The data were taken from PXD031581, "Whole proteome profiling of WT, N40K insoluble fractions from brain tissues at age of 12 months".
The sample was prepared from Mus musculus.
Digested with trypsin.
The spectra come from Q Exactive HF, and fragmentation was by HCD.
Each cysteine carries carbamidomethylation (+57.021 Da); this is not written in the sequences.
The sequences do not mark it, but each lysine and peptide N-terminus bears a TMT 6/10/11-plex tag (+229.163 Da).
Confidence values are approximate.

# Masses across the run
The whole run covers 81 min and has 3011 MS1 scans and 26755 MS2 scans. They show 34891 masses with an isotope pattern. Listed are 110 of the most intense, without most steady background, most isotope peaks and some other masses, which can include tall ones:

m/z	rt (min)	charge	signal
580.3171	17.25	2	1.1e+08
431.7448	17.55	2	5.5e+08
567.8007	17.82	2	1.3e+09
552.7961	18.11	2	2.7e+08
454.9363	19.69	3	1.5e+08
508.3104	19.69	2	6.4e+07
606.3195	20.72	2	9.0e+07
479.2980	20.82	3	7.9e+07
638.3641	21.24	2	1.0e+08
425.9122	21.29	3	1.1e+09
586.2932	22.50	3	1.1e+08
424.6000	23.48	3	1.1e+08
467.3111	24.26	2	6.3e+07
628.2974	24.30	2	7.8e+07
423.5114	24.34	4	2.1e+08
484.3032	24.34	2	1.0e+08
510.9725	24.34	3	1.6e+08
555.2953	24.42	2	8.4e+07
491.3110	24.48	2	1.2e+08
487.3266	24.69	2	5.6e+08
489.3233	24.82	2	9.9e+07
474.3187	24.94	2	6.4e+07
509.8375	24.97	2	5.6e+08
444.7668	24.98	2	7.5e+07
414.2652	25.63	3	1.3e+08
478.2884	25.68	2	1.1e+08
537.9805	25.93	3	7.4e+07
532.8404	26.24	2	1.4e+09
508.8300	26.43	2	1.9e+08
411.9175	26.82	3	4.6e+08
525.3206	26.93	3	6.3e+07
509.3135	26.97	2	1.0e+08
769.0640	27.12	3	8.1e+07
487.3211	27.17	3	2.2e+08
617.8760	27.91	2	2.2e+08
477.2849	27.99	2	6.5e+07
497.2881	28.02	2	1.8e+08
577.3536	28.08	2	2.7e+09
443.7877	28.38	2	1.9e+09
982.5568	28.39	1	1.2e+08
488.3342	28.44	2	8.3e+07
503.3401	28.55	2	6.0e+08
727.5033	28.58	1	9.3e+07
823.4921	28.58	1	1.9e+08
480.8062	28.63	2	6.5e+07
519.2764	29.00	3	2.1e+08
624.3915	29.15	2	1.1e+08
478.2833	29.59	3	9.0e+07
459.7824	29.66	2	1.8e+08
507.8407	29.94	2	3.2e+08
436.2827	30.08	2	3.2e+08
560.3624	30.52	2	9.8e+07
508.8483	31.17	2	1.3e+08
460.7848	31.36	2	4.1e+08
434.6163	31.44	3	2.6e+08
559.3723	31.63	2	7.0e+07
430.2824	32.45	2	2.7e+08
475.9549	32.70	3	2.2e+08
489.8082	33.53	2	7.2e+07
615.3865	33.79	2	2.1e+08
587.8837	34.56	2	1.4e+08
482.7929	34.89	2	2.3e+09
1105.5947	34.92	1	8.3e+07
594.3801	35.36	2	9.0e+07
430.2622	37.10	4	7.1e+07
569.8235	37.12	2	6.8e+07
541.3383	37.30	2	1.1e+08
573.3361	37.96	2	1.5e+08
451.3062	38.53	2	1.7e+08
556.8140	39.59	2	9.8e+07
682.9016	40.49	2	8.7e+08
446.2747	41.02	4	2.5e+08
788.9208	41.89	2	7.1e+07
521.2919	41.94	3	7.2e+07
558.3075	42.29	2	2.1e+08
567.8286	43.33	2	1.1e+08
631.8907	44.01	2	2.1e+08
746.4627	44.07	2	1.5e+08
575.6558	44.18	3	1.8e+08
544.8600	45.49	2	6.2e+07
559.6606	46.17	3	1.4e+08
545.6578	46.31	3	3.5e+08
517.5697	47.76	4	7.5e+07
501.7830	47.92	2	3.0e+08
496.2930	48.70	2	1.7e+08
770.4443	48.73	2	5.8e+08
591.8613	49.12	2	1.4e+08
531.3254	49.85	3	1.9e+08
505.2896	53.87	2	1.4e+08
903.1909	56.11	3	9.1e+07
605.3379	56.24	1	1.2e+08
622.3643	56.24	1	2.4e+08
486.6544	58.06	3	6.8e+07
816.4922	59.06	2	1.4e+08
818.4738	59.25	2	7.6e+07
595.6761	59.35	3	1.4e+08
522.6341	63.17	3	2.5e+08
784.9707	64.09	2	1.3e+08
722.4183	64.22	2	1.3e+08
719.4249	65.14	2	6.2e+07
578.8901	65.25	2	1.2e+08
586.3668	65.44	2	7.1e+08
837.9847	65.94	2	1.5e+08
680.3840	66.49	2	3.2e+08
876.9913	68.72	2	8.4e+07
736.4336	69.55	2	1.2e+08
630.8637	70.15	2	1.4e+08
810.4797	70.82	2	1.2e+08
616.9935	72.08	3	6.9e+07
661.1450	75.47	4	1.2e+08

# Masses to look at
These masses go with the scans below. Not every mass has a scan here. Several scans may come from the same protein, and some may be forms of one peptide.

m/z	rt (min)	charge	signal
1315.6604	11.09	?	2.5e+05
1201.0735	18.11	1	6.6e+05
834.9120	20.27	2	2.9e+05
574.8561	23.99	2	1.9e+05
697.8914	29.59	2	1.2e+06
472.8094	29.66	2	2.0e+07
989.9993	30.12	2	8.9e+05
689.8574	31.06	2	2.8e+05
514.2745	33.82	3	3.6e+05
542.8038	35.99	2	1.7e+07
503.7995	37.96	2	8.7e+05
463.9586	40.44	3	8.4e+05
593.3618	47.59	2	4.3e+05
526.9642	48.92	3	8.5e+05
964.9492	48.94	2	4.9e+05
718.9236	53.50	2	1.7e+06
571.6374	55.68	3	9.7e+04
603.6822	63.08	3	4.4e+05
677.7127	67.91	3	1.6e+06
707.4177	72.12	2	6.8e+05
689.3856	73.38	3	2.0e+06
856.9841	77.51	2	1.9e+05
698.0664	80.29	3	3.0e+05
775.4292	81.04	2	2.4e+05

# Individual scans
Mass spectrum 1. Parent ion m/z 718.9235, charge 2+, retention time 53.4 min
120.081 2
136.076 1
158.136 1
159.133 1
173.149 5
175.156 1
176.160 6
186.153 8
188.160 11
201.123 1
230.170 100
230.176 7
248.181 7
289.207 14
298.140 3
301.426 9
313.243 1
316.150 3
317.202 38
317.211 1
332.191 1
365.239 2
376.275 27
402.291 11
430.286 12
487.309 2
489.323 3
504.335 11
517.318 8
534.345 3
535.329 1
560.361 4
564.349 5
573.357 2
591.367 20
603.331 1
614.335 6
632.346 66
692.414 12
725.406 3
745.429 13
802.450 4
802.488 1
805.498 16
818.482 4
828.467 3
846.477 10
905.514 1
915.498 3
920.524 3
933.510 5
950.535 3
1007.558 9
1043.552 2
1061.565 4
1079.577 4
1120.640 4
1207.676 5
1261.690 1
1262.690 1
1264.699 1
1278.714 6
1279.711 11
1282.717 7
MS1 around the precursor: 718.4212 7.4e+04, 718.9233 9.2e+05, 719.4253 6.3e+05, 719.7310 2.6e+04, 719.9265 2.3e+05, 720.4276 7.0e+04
Fragment ions:
201.12 int. LS
230.17 cleaved tag
289.21 a1
298.14 int. LSD-H2O
316.15 int. LSD
317.20 b1
376.28 y1
402.29 a2
430.29 b2
487.31 y2-NH3
489.32 a3
504.34 y2
517.32 b3
573.36 y3-H2O
591.37 y3
614.34 b4-H2O
632.35 b4
692.41 y4
745.43 b5
805.50 y5
818.48 a6
828.47 b6-H2O
846.48 b6
905.51 a7
915.50 b7-H2O
920.52 y6
933.51 b7
1007.56 y7
1043.55 b8-H2O
1061.57 b8
1120.64 y8
Putative peptide: SLSDLTSQK
Confidence: almost certain

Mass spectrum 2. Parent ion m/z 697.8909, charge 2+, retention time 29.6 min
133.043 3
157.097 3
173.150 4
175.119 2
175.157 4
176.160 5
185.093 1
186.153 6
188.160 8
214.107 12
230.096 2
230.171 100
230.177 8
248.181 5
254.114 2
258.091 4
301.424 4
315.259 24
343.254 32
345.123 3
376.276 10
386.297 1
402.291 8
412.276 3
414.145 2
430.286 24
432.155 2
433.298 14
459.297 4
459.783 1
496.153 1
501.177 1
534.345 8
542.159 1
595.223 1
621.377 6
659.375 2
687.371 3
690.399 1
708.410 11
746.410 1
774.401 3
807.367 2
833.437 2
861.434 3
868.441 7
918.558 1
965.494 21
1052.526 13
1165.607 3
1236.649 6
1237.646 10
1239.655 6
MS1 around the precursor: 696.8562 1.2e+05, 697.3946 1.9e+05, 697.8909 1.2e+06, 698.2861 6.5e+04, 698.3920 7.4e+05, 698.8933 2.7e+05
Fragment ions:
133.04 Imm-C(cam)
157.10 int. SP-CO
185.09 int. SP
230.10 int. PC-CO
230.17 cleaved tag
258.09 int. PC
315.26 a1
343.25 b1
345.12 int. SPC
376.28 y1
402.29 a2
412.28 b2-H2O
430.29 b2
432.16 int. SPCS
433.30 y2
534.35 y3
621.38 y4
659.38 a4
687.37 b4
690.40 y5-H2O
708.41 y5
746.41 a5
774.40 b5
833.44 a6
861.43 b6
868.44 y6
965.49 y7
1052.53 y8
Putative peptide: LSPCSSTGK
Confidence: almost certain

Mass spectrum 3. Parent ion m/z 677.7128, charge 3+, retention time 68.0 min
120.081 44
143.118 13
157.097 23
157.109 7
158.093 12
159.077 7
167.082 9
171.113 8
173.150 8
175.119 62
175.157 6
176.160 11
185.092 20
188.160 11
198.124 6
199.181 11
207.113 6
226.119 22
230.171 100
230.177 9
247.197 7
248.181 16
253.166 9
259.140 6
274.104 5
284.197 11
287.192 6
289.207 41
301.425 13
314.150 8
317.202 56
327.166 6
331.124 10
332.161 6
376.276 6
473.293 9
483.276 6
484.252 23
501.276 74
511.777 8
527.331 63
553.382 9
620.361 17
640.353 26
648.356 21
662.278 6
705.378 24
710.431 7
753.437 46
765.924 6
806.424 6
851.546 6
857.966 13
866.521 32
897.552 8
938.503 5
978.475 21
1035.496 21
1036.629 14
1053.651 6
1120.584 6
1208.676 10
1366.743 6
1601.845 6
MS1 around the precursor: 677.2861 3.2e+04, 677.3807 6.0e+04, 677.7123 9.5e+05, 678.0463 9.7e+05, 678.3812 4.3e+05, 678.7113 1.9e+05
Fragment ions:
120.08 Imm-F
143.12 int. GL-CO
157.10 int. PS-CO
157.11 y1-H2O
158.09 y1-NH3
159.08 int. GT
167.08 int. PS-H2O
171.11 int. GL
175.12 y1
185.09 int. PS
198.12 int. PQ-CO
226.12 int. PQ
230.17 cleaved tag
259.14 y2-NH3
274.10 int. TGD
284.20 int. GLL
289.21 a1
314.15 int. PSF-H2O
317.20 b1
327.17 int. PQT
331.12 int. GTGD
332.16 int. PSF
473.29 a3
483.28 b3-H2O
484.25 y4-NH3
501.28 y4
527.33 y9++
620.36 a4
640.35 y5-NH3
648.36 b4
705.38 b5
753.44 y6-NH3
765.92 b13++
806.42 b6
857.97 y16++
866.52 y7-NH3
978.48 b8
1035.50 b9
1036.63 y9-NH3
1053.65 y9
1208.68 y11-NH3
1366.74 y13-NH3
Putative peptide: SPSFGTGDGLLLRPQTR
Confidence: almost certain

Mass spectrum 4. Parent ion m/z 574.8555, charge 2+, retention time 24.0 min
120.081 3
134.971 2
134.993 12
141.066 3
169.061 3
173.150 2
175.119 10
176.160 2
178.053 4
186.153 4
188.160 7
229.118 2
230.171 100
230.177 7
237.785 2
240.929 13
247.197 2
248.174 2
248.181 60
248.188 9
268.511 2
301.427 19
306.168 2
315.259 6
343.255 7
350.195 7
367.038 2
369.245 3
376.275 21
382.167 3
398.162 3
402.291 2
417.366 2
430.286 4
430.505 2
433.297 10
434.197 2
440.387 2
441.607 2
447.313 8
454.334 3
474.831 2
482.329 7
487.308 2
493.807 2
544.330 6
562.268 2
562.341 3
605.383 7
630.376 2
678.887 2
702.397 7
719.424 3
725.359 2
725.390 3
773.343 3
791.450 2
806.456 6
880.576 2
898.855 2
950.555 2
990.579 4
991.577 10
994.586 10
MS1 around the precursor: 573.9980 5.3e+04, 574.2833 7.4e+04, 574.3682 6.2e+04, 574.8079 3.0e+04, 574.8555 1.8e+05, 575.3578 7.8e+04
Fragment ions:
230.17 cleaved tag
315.26 a1
343.26 b1
376.28 y1
402.29 a2
430.29 b2
447.31 y2
544.33 b3
605.38 y4
702.40 b5
719.42 y5
806.46 y6
Putative peptide: LSNGTAK
Confidence: highly likely

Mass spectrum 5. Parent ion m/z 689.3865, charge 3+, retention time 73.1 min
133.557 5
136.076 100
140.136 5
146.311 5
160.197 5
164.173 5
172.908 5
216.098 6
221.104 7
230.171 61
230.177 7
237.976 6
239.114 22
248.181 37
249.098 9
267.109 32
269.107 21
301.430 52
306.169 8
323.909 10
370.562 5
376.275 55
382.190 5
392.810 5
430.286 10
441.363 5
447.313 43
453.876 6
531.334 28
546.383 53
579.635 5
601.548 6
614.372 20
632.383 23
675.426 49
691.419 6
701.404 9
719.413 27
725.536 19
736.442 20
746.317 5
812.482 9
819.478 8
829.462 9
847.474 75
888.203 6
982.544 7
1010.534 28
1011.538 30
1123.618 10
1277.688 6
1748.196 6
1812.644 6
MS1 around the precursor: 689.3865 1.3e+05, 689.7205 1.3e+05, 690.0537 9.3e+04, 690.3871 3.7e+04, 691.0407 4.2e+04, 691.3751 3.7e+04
Fragment ions:
136.08 Imm-Y
216.10 int. SQ
230.17 cleaved tag
239.11 int. HE-CO
249.10 int. HE-H2O
267.11 int. HE
269.11 int. MH
376.28 y1
382.19 int. LMH
430.29 b2
447.31 y2
531.33 b3
546.38 y3
614.37 b4-H2O
632.38 b4
675.43 y4
691.42 a5
701.40 b5-H2O
719.41 b5
812.48 y5
819.48 a6
829.46 b6-H2O
847.47 b6
982.54 a7
1010.53 b7
1011.54 b7 isotope
1123.62 b8
Putative peptide: SLTTSQYLMHEVAK
Confidence: almost certain

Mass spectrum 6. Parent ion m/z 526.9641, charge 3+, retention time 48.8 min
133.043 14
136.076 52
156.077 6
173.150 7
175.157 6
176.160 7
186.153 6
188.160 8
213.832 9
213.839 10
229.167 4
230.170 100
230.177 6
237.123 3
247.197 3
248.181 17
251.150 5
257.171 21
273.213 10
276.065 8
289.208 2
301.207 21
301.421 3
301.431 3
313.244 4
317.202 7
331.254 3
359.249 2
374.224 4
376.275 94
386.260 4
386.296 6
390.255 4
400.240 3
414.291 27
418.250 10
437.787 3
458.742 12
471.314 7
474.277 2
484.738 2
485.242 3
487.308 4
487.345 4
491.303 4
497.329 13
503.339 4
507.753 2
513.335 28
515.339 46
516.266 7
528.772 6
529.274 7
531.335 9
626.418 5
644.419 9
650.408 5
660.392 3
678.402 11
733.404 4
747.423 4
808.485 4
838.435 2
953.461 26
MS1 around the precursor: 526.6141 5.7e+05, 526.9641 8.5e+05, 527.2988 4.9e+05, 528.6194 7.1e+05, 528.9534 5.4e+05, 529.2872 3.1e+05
Fragment ions:
133.04 Imm-C(cam)
136.08 Imm-Y
230.17 cleaved tag
251.15 int. LH
257.17 y2++
273.21 a1
276.07 int. CD
301.21 b1
359.25 y1-NH3
376.28 y1
386.30 a2
414.29 b2
487.35 a3
497.33 b3-H2O
513.34 y2
515.34 b3
626.42 y3
650.41 a4
660.39 b4-H2O
678.40 b4
838.44 b5
953.46 b6
Putative peptide: ALTYCDLHK
Confidence: almost certain

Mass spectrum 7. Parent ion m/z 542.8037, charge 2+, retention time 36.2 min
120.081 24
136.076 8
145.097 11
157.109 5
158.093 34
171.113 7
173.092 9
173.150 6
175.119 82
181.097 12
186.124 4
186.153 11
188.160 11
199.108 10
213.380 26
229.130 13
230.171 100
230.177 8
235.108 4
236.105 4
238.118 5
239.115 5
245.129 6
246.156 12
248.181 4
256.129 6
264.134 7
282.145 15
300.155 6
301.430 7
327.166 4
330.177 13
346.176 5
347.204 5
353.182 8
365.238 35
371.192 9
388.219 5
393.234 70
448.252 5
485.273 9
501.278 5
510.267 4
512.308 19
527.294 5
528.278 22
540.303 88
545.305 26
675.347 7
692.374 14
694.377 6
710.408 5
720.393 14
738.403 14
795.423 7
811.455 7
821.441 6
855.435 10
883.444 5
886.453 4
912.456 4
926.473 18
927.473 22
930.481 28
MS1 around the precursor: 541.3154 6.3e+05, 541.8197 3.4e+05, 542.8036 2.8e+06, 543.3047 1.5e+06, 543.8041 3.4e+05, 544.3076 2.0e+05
Fragment ions:
120.08 Imm-F
136.08 Imm-Y
145.10 int. TA-CO
157.11 y1-H2O
158.09 y1-NH3
171.11 int. PT-CO
173.09 int. TA
175.12 y1
181.10 int. PT-H2O
199.11 int. PT
229.13 y2-NH3
230.17 cleaved tag
245.13 int. FP
246.16 y2
282.15 int. PTT-H2O
300.16 int. PTT
330.18 y3-NH3
346.18 int. FPT
347.20 y3
365.24 a1
371.19 int. PTTA
393.23 b1
448.25 y4
512.31 a2
527.29 y5-H2O
528.28 y5-NH3
540.30 b2
545.31 y5
675.35 y6-NH3
692.37 y6
710.41 a4
720.39 b4-H2O
738.40 b4
821.44 b5-H2O
Putative peptide: YFPTTAR
Confidence: almost certain

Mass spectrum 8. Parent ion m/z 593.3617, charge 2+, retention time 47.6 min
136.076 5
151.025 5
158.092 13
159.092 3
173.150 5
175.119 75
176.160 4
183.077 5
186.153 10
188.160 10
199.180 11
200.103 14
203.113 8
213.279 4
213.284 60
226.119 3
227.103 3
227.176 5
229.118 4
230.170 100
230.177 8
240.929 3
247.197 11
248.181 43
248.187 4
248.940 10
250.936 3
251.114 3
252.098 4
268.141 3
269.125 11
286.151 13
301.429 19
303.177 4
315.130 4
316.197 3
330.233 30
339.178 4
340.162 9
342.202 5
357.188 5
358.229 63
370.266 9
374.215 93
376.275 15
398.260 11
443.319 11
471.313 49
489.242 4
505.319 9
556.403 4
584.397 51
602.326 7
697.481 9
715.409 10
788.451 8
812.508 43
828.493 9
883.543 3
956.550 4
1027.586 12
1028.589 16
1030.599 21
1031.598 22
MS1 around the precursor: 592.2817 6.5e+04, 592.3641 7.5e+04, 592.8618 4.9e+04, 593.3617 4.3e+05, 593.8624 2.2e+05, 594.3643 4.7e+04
Fragment ions:
158.09 y1-NH3
175.12 y1
199.18 int. LL-CO
200.10 int. AQ
227.18 int. LL
229.12 int. LD
230.17 cleaved tag
286.15 y2-NH3
303.18 y2
315.13 int. DAQ
330.23 a1
342.20 int. LLD
357.19 y3-NH3
358.23 b1
374.22 y3
443.32 a2
471.31 b2
489.24 y4
556.40 a3
584.40 b3
602.33 y5
697.48 b4
715.41 y6
812.51 b5
828.49 y7
883.54 b6
Putative peptide: QLLLDAQR
Confidence: almost certain

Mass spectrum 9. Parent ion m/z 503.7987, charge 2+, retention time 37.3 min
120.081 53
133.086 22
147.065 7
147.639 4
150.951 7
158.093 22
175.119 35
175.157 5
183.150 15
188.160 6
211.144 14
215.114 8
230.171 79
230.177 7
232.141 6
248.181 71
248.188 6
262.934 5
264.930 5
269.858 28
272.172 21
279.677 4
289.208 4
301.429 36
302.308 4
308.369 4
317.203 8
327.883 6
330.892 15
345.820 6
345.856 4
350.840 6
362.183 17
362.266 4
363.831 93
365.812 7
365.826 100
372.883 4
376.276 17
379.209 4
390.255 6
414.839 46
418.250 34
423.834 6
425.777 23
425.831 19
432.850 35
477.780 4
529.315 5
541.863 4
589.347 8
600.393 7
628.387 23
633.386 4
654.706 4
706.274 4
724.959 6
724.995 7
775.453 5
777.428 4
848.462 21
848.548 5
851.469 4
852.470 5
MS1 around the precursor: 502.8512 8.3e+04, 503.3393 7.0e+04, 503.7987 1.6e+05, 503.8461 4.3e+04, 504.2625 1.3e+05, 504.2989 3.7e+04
Fragment ions:
120.08 Imm-F
158.09 y1-NH3
175.12 y1
215.11 y2-NH3
230.17 cleaved tag
232.14 y2
289.21 a1
317.20 b1
362.18 y3-NH3
379.21 y3
390.26 a2
418.25 b2
589.35 y5
600.39 a4
628.39 b4
775.45 b5
Putative peptide: STPLFGR
Confidence: highly likely

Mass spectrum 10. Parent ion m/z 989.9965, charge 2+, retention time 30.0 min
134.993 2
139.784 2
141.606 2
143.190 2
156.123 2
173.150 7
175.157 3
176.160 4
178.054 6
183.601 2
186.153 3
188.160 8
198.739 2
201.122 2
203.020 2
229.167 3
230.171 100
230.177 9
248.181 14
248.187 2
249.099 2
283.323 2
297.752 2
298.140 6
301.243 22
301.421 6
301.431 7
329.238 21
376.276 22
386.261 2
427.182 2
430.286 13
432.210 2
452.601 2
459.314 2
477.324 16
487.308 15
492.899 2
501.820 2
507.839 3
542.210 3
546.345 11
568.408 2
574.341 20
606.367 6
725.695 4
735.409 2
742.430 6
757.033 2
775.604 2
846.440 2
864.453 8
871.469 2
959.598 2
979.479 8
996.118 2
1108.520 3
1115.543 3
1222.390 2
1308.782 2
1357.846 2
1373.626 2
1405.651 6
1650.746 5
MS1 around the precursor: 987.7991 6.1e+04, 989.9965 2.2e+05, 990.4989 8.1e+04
Fragment ions:
230.17 cleaved tag
298.14 int. PAE
301.24 a1
329.24 b1
376.28 y1
427.18 int. PAEE
430.29 b2
459.31 a3
477.32 y2
487.31 b3
542.21 int. PAEED
546.35 a4
574.34 b4
606.37 y3
735.41 y4
742.43 b6
846.44 y5-H2O
864.45 y5
871.47 b7
979.48 y6
1108.52 y7
1115.54 b9
1373.63 b11
1405.65 y10
1650.75 y13
Putative peptide: VTGSPAEEDEEETK
Confidence: almost certain

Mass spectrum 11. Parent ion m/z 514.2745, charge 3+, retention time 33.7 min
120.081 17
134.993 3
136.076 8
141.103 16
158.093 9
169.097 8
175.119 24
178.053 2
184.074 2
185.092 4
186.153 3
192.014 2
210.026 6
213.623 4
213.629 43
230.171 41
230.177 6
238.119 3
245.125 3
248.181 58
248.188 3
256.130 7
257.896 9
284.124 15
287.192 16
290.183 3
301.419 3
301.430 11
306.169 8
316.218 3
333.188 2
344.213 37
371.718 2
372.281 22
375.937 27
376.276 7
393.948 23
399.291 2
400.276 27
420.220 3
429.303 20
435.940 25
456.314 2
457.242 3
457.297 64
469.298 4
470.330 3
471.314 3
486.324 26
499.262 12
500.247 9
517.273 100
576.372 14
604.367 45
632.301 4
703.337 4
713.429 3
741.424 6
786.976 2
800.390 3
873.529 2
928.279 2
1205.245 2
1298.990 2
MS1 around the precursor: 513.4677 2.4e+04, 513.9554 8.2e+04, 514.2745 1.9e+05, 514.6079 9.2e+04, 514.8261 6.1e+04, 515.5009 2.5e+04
Fragment ions:
120.08 Imm-F
141.10 int. PA-CO
158.09 y1-NH3
169.10 int. PA
175.12 y1
185.09 int. PS
230.17 cleaved tag
238.12 int. PSA-H2O
245.13 y2-NH3
256.13 int. PSA
284.12 int. PAD
316.22 a1
333.19 y3
344.21 b1
420.22 y4
429.30 a2
457.30 b2
499.26 y5-H2O
500.25 y5-NH3
517.27 y5
576.37 a3
604.37 b3
632.30 y6
703.34 y7
713.43 a4
741.42 b4
800.39 y8
Putative peptide: NLFHPADPSASR
Confidence: almost certain

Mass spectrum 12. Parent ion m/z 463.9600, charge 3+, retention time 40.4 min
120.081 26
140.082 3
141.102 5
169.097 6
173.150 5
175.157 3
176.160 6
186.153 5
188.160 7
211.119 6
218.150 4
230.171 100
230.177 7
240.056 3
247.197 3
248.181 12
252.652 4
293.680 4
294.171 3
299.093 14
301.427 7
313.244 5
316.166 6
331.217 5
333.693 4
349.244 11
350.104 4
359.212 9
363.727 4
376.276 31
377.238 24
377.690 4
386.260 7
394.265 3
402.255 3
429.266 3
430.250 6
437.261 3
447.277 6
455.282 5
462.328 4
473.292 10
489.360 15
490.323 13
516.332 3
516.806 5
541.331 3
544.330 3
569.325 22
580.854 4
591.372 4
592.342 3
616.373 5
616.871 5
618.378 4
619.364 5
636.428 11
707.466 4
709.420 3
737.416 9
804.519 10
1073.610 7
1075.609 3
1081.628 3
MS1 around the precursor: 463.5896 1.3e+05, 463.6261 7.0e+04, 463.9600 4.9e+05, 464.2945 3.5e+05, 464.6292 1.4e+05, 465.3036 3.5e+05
Fragment ions:
120.08 Imm-F
230.17 cleaved tag
293.68 b3++
316.17 int. PAF
331.22 a1
333.69 b4-NH3++
359.21 b1
376.28 y1
402.26 a2
430.25 b2
489.36 y2
516.33 y7++
569.33 b3-NH3
636.43 y3
707.47 y4
737.42 b5-NH3
804.52 y5
Putative peptide: EARPAFLK
Confidence: almost certain

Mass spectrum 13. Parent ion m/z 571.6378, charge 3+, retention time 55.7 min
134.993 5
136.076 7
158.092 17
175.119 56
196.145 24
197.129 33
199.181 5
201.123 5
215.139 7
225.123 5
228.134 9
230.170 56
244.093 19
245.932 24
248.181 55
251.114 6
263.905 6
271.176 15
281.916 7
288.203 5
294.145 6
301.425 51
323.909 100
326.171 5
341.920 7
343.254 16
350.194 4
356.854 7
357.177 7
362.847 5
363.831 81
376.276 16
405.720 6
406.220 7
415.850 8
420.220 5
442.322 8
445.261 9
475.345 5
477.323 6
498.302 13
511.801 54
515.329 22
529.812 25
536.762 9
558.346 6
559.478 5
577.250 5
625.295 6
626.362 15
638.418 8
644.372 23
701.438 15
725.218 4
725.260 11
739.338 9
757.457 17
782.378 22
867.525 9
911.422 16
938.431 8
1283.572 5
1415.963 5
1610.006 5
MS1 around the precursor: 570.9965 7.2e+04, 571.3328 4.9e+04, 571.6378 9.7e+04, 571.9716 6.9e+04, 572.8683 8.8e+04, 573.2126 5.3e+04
Fragment ions: none made
Putative peptide: unidentified

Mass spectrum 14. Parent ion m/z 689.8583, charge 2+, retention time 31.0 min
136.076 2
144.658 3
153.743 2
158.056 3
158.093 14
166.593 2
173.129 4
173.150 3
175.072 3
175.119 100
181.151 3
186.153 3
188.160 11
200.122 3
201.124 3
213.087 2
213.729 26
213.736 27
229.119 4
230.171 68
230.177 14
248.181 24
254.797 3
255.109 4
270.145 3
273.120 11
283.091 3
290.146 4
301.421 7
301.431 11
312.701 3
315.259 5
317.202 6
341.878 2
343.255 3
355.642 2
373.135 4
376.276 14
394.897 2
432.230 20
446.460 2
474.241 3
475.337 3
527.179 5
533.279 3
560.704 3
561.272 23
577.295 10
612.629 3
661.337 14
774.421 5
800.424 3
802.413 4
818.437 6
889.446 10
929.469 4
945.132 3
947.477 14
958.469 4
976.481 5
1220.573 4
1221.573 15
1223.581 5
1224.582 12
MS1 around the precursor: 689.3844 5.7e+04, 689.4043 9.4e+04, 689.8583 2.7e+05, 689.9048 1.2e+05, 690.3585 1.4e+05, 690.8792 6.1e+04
Fragment ions:
158.09 y1-NH3
173.13 int. LS-CO
175.07 int. SS
175.12 y1
201.12 int. LS
229.12 int. LD
230.17 cleaved tag
273.12 y2-NH3
290.15 y2
317.20 b1
373.14 int. DEQ
432.23 b2
474.24 y8++
533.28 a3
561.27 b3
577.30 y5
774.42 a5
800.42 y7-H2O
802.41 b5
818.44 y7
889.45 b6
929.47 y8-H2O
947.48 y8
958.47 b7-H2O
976.48 b7
Putative peptide: SDEQLSSLDR
Confidence: almost certain

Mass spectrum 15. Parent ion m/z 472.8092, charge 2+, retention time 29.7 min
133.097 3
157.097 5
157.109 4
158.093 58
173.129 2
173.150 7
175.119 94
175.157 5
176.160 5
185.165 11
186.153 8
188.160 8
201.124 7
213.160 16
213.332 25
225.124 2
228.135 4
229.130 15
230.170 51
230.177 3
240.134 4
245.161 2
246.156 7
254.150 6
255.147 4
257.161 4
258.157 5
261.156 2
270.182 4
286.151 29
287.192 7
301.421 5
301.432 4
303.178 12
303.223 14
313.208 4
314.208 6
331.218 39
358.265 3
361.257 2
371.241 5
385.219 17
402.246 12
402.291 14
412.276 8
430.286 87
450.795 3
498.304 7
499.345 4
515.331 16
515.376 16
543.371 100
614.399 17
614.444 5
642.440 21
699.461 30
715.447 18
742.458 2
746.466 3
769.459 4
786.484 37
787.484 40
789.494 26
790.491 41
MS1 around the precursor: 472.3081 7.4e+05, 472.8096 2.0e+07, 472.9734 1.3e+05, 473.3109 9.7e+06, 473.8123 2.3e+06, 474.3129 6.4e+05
Fragment ions:
157.10 int. VG
157.11 y1-H2O
158.09 y1-NH3
175.12 y1
185.17 int. VL-CO
213.16 int. VL
228.14 int. VGA
229.13 y2-NH3
230.17 cleaved tag
246.16 y2
270.18 int. LVG
286.15 y3-NH3
303.18 y3
303.22 a1
331.22 b1
385.22 y4-NH3
402.25 y4
402.29 a2
412.28 b2-H2O
430.29 b2
498.30 y5-NH3
515.33 y5
515.38 a3
543.37 b3
614.40 y6
614.44 a4
642.44 b4
699.46 b5
Putative peptide: TVLVGAR
Confidence: almost certain

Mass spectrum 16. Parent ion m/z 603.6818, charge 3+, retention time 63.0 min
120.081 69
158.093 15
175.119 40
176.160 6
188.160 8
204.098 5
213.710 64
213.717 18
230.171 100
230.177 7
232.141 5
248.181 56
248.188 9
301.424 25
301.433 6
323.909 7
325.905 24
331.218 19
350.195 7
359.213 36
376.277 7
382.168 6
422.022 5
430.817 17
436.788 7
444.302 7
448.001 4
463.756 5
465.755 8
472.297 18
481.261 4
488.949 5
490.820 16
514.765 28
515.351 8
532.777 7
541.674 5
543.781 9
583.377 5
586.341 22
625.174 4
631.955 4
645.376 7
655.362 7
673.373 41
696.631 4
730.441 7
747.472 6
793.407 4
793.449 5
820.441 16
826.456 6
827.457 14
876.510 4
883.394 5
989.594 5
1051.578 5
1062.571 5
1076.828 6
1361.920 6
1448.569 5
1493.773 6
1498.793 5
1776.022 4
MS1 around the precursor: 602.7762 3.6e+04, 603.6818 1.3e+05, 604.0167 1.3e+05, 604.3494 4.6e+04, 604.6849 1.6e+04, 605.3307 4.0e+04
Fragment ions:
120.08 Imm-F
158.09 y1-NH3
175.12 y1
230.17 cleaved tag
331.22 a1
359.21 b1
444.30 a2
472.30 b2
515.35 y2-NH3
586.34 b3
645.38 a4
655.36 b4-H2O
673.37 b4
730.44 y4-NH3
747.47 y4
820.44 b5
876.51 y5
989.59 y6
1062.57 b7
Putative peptide: ELNSFLESQKR
Confidence: almost certain

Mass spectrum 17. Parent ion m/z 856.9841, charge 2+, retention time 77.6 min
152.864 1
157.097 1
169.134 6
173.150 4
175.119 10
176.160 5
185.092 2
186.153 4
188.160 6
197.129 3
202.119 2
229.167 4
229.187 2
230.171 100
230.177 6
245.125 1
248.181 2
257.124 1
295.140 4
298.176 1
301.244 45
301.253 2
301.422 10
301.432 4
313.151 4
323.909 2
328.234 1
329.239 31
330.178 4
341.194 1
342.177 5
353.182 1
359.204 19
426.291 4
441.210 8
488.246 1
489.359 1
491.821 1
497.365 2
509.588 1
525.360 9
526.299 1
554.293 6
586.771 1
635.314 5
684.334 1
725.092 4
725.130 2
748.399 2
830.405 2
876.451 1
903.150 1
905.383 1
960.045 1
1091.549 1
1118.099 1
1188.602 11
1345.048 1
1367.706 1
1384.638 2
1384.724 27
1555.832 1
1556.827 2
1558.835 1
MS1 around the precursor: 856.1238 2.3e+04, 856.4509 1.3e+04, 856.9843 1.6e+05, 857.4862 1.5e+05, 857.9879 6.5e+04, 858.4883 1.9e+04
Fragment ions:
157.10 int. PS-CO
169.13 int. PV-CO
175.12 y1
185.09 int. PS
197.13 int. PV
230.17 cleaved tag
245.13 y2-NH3
257.12 int. QQ
295.14 int. PSQ-H2O
301.24 a1
313.15 int. PSQ
329.24 b1
341.19 y3-H2O
342.18 y3-NH3
359.20 y3
426.29 b2
441.21 int. PSQQ
488.25 y4
497.37 a3
525.36 b3
554.29 int. PSQQL
635.31 y5
748.40 y6
876.45 y7
1091.55 y9
1188.60 y10
1367.71 y12-NH3
1384.72 y12
Putative peptide: VPVPSQQLFEPSR
Confidence: almost certain

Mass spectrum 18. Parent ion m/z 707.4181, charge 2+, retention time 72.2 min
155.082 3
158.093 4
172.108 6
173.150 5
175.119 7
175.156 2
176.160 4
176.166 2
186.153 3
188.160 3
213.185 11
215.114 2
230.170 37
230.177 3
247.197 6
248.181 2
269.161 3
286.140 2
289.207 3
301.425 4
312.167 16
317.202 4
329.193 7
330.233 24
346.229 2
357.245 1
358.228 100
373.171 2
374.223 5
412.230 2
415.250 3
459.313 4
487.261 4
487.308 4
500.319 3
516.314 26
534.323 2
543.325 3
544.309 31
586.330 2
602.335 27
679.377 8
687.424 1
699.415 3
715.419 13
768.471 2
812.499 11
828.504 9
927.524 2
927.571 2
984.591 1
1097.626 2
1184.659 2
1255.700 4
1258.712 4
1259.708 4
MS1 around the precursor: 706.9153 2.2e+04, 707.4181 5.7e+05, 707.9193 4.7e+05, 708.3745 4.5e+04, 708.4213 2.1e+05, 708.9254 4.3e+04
Fragment ions:
158.09 y1-NH3
175.12 y1
215.11 y2-NH3
230.17 cleaved tag
286.14 int. GID
289.21 a1
312.17 y3-NH3
317.20 b1
329.19 y3
346.23 a2
374.22 b2
412.23 y4-H2O
459.31 a3
487.26 y5
487.31 b3
586.33 y6
602.34 b4
687.42 a5
699.42 y7
715.42 b5
812.50 y8
828.50 b6
927.52 y9
927.57 b7
984.59 b8
1097.63 y11
Putative peptide: SGIDILVGTPGR
Confidence: almost certain

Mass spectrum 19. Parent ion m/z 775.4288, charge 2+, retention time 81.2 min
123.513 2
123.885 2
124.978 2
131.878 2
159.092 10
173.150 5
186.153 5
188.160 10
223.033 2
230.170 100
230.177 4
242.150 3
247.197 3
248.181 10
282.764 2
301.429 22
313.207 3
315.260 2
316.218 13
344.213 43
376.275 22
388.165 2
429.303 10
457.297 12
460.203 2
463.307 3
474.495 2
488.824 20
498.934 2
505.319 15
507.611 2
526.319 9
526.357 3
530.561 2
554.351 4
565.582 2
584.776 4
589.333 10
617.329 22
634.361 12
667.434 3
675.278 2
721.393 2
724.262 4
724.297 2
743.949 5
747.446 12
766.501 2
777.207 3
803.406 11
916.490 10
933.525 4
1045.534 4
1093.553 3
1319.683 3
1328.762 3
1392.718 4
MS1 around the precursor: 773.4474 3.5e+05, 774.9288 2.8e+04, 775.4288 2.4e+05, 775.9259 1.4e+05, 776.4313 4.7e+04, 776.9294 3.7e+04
Fragment ions:
159.09 Imm-W
230.17 cleaved tag
316.22 a1
344.21 b1
376.28 y1
429.30 a2
457.30 b2
460.20 int. LCW
505.32 y2
589.33 a3
617.33 b3
634.36 y3
747.45 y4
803.41 b4
916.49 b5
933.53 y5
1045.53 b6
1093.55 y6
Putative peptide: NLCWLEEK
Confidence: almost certain

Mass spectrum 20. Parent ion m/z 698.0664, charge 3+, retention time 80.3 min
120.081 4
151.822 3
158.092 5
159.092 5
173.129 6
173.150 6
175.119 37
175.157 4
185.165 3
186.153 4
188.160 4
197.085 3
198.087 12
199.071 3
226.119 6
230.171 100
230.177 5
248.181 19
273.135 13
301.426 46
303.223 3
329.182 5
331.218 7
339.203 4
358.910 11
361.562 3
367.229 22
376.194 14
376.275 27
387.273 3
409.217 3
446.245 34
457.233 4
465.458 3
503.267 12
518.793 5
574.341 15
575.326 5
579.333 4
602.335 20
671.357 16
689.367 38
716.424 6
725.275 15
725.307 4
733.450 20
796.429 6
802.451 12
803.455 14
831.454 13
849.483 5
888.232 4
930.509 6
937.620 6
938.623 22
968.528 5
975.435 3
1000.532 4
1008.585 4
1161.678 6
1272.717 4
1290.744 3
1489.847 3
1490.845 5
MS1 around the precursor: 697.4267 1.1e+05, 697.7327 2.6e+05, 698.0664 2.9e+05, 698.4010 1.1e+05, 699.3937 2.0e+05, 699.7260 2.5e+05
Fragment ions:
230.17 cleaved tag
303.22 a1
329.18 int. SIQ
331.22 b1
367.23 y4++
376.28 y1
446.25 b2
503.27 b3
574.34 a4
602.34 b4
671.36 b5-H2O
689.37 b5
716.42 y4-NH3
733.45 y4
802.45 b6
803.46 b6 isotope
831.45 y5-NH3
930.51 b7
1161.68 y8
1272.72 y9-NH3
1489.85 y11
1490.85 y11 isotope
Putative peptide: TDGVSIQSLIDSNRK isolated at M+1
Confidence: almost certain

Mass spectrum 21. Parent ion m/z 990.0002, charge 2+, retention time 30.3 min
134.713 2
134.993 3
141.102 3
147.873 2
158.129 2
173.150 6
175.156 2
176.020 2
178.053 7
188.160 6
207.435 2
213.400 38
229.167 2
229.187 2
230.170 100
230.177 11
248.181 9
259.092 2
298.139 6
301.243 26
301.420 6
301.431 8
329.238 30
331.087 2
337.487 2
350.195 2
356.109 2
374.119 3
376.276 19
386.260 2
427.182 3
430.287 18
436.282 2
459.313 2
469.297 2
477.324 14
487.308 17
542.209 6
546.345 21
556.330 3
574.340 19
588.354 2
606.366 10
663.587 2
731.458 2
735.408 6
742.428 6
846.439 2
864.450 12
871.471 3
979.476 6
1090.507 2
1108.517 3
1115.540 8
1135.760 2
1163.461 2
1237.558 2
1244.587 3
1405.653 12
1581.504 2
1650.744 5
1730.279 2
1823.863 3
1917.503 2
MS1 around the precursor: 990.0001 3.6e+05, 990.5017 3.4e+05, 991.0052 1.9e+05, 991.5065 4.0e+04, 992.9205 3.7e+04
Same precursor as scan 10 and at about the same time. Shared peaks include scan 10's y2, y3, y4, y5, y6, y7, y10 and y13.
Fragment ions:
230.17 cleaved tag
259.09 int. EE
298.14 int. PAE
301.24 a1
329.24 b1
356.11 int. EED-H2O
374.12 int. EED
376.28 y1
427.18 int. PAEE
430.29 b2
459.31 a3
469.30 b3-H2O
477.32 y2
487.31 b3
542.21 int. PAEED
546.35 a4
556.33 b4-H2O
574.34 b4
588.35 y3-H2O
606.37 y3
735.41 y4
742.43 b6
846.44 y5-H2O
864.45 y5
871.47 b7
979.48 y6
1090.51 y7-H2O
1108.52 y7
1115.54 b9
1237.56 y8
1244.59 b10
1405.65 y10
1650.74 y13
Putative peptide: VTGSPAEEDEEETK
Confidence: almost certain

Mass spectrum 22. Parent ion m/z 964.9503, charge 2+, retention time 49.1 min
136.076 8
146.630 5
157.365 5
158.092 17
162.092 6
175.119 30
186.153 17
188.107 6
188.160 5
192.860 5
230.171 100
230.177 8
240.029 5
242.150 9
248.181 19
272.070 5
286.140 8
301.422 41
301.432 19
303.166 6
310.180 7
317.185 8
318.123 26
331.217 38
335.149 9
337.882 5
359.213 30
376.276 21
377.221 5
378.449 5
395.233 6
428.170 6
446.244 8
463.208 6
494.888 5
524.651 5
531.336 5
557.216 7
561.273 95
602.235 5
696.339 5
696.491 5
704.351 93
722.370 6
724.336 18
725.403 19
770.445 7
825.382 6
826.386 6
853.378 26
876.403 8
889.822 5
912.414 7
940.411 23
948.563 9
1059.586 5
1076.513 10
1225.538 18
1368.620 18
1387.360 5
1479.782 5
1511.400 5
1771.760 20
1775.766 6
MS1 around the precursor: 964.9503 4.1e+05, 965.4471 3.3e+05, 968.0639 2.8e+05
Fragment ions:
136.08 Imm-Y
158.09 y1-NH3
175.12 y1
230.17 cleaved tag
242.15 int. LQ
286.14 int. IGD
318.12 y2-NH3
331.22 a1
335.15 y2
359.21 b1
446.24 b2
463.21 y3
561.27 b3
696.34 a4
704.35 y5
724.34 b4
825.38 a5
826.39 a5 isotope
853.38 b5
876.40 y7
912.41 a6
940.41 b6
1076.51 y9
1225.54 b9
1368.62 y11
Putative peptide: ESDYESIGDLQQCR
Confidence: almost certain

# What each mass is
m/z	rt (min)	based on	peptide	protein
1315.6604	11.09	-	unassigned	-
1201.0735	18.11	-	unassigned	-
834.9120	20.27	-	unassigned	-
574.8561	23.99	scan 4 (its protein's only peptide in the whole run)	LSNGTAK	Arl4c (rests on one peptide)
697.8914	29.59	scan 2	LSPCSSTGK	Rapgef1
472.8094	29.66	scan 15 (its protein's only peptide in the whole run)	TVLVGAR	Btbd17 (rests on one peptide)
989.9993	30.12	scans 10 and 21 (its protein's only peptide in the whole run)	VTGSPAEEDEEETK	Coil (rests on one peptide)
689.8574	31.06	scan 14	SDEQLSSLDR	Rapgef1
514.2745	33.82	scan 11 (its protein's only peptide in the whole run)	NLFHPADPSASR	Pitpnm2 (rests on one peptide)
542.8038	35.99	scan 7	YFPTTAR	Slc4a4
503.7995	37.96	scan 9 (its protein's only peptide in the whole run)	STPLFGR	Speg (rests on one peptide)
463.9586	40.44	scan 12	EARPAFLK	Arhgef17
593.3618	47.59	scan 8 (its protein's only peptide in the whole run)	QLLLDAQR	Cep164 (rests on one peptide)
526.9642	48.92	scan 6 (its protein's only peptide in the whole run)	ALTYCDLHK	Kcnh2 (or a close relative) (rests on one peptide)
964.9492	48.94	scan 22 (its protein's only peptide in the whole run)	ESDYESIGDLQQCR	Pag1 (rests on one peptide)
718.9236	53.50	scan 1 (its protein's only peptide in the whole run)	SLSDLTSQK	Fv1 (rests on one peptide)
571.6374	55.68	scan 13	unassigned	-
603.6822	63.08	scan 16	ELNSFLESQKR	Taok1
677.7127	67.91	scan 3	SPSFGTGDGLLLRPQTR	Arhgef17
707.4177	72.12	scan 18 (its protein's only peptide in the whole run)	SGIDILVGTPGR	Ddx21 (rests on one peptide)
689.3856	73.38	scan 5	SLTTSQYLMHEVAK	FAM120A
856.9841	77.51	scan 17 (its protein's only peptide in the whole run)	VPVPSQQLFEPSR	Mtmr3 (rests on one peptide)
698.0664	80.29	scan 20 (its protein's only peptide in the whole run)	TDGVSIQSLIDSNRK isolated at M+1	Cep164 (rests on one peptide)
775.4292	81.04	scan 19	NLCWLEEK	Rapgef1

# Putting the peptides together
- Scans 2, 14 and 19: 3 peptides of CRK SH3-binding GNRP (Rapgef1, Q3UHC1). These scans cover residues 105-112, 363-371 and 375-384 of its 1224 residues.
- Scans 3 and 12: 2 peptides of Rho guanine nucleotide exchange factor 17 (Arhgef17, Q80U35). These scans cover residues 412-428 and 1173-1180 of its 2057 residues.
- Scans 8 and 20: 2 peptides of Centrosomal protein of 164 kDa (Cep164, Q5DU05). These scans cover residues 948-955 and 1387-1401 of its 1446 residues.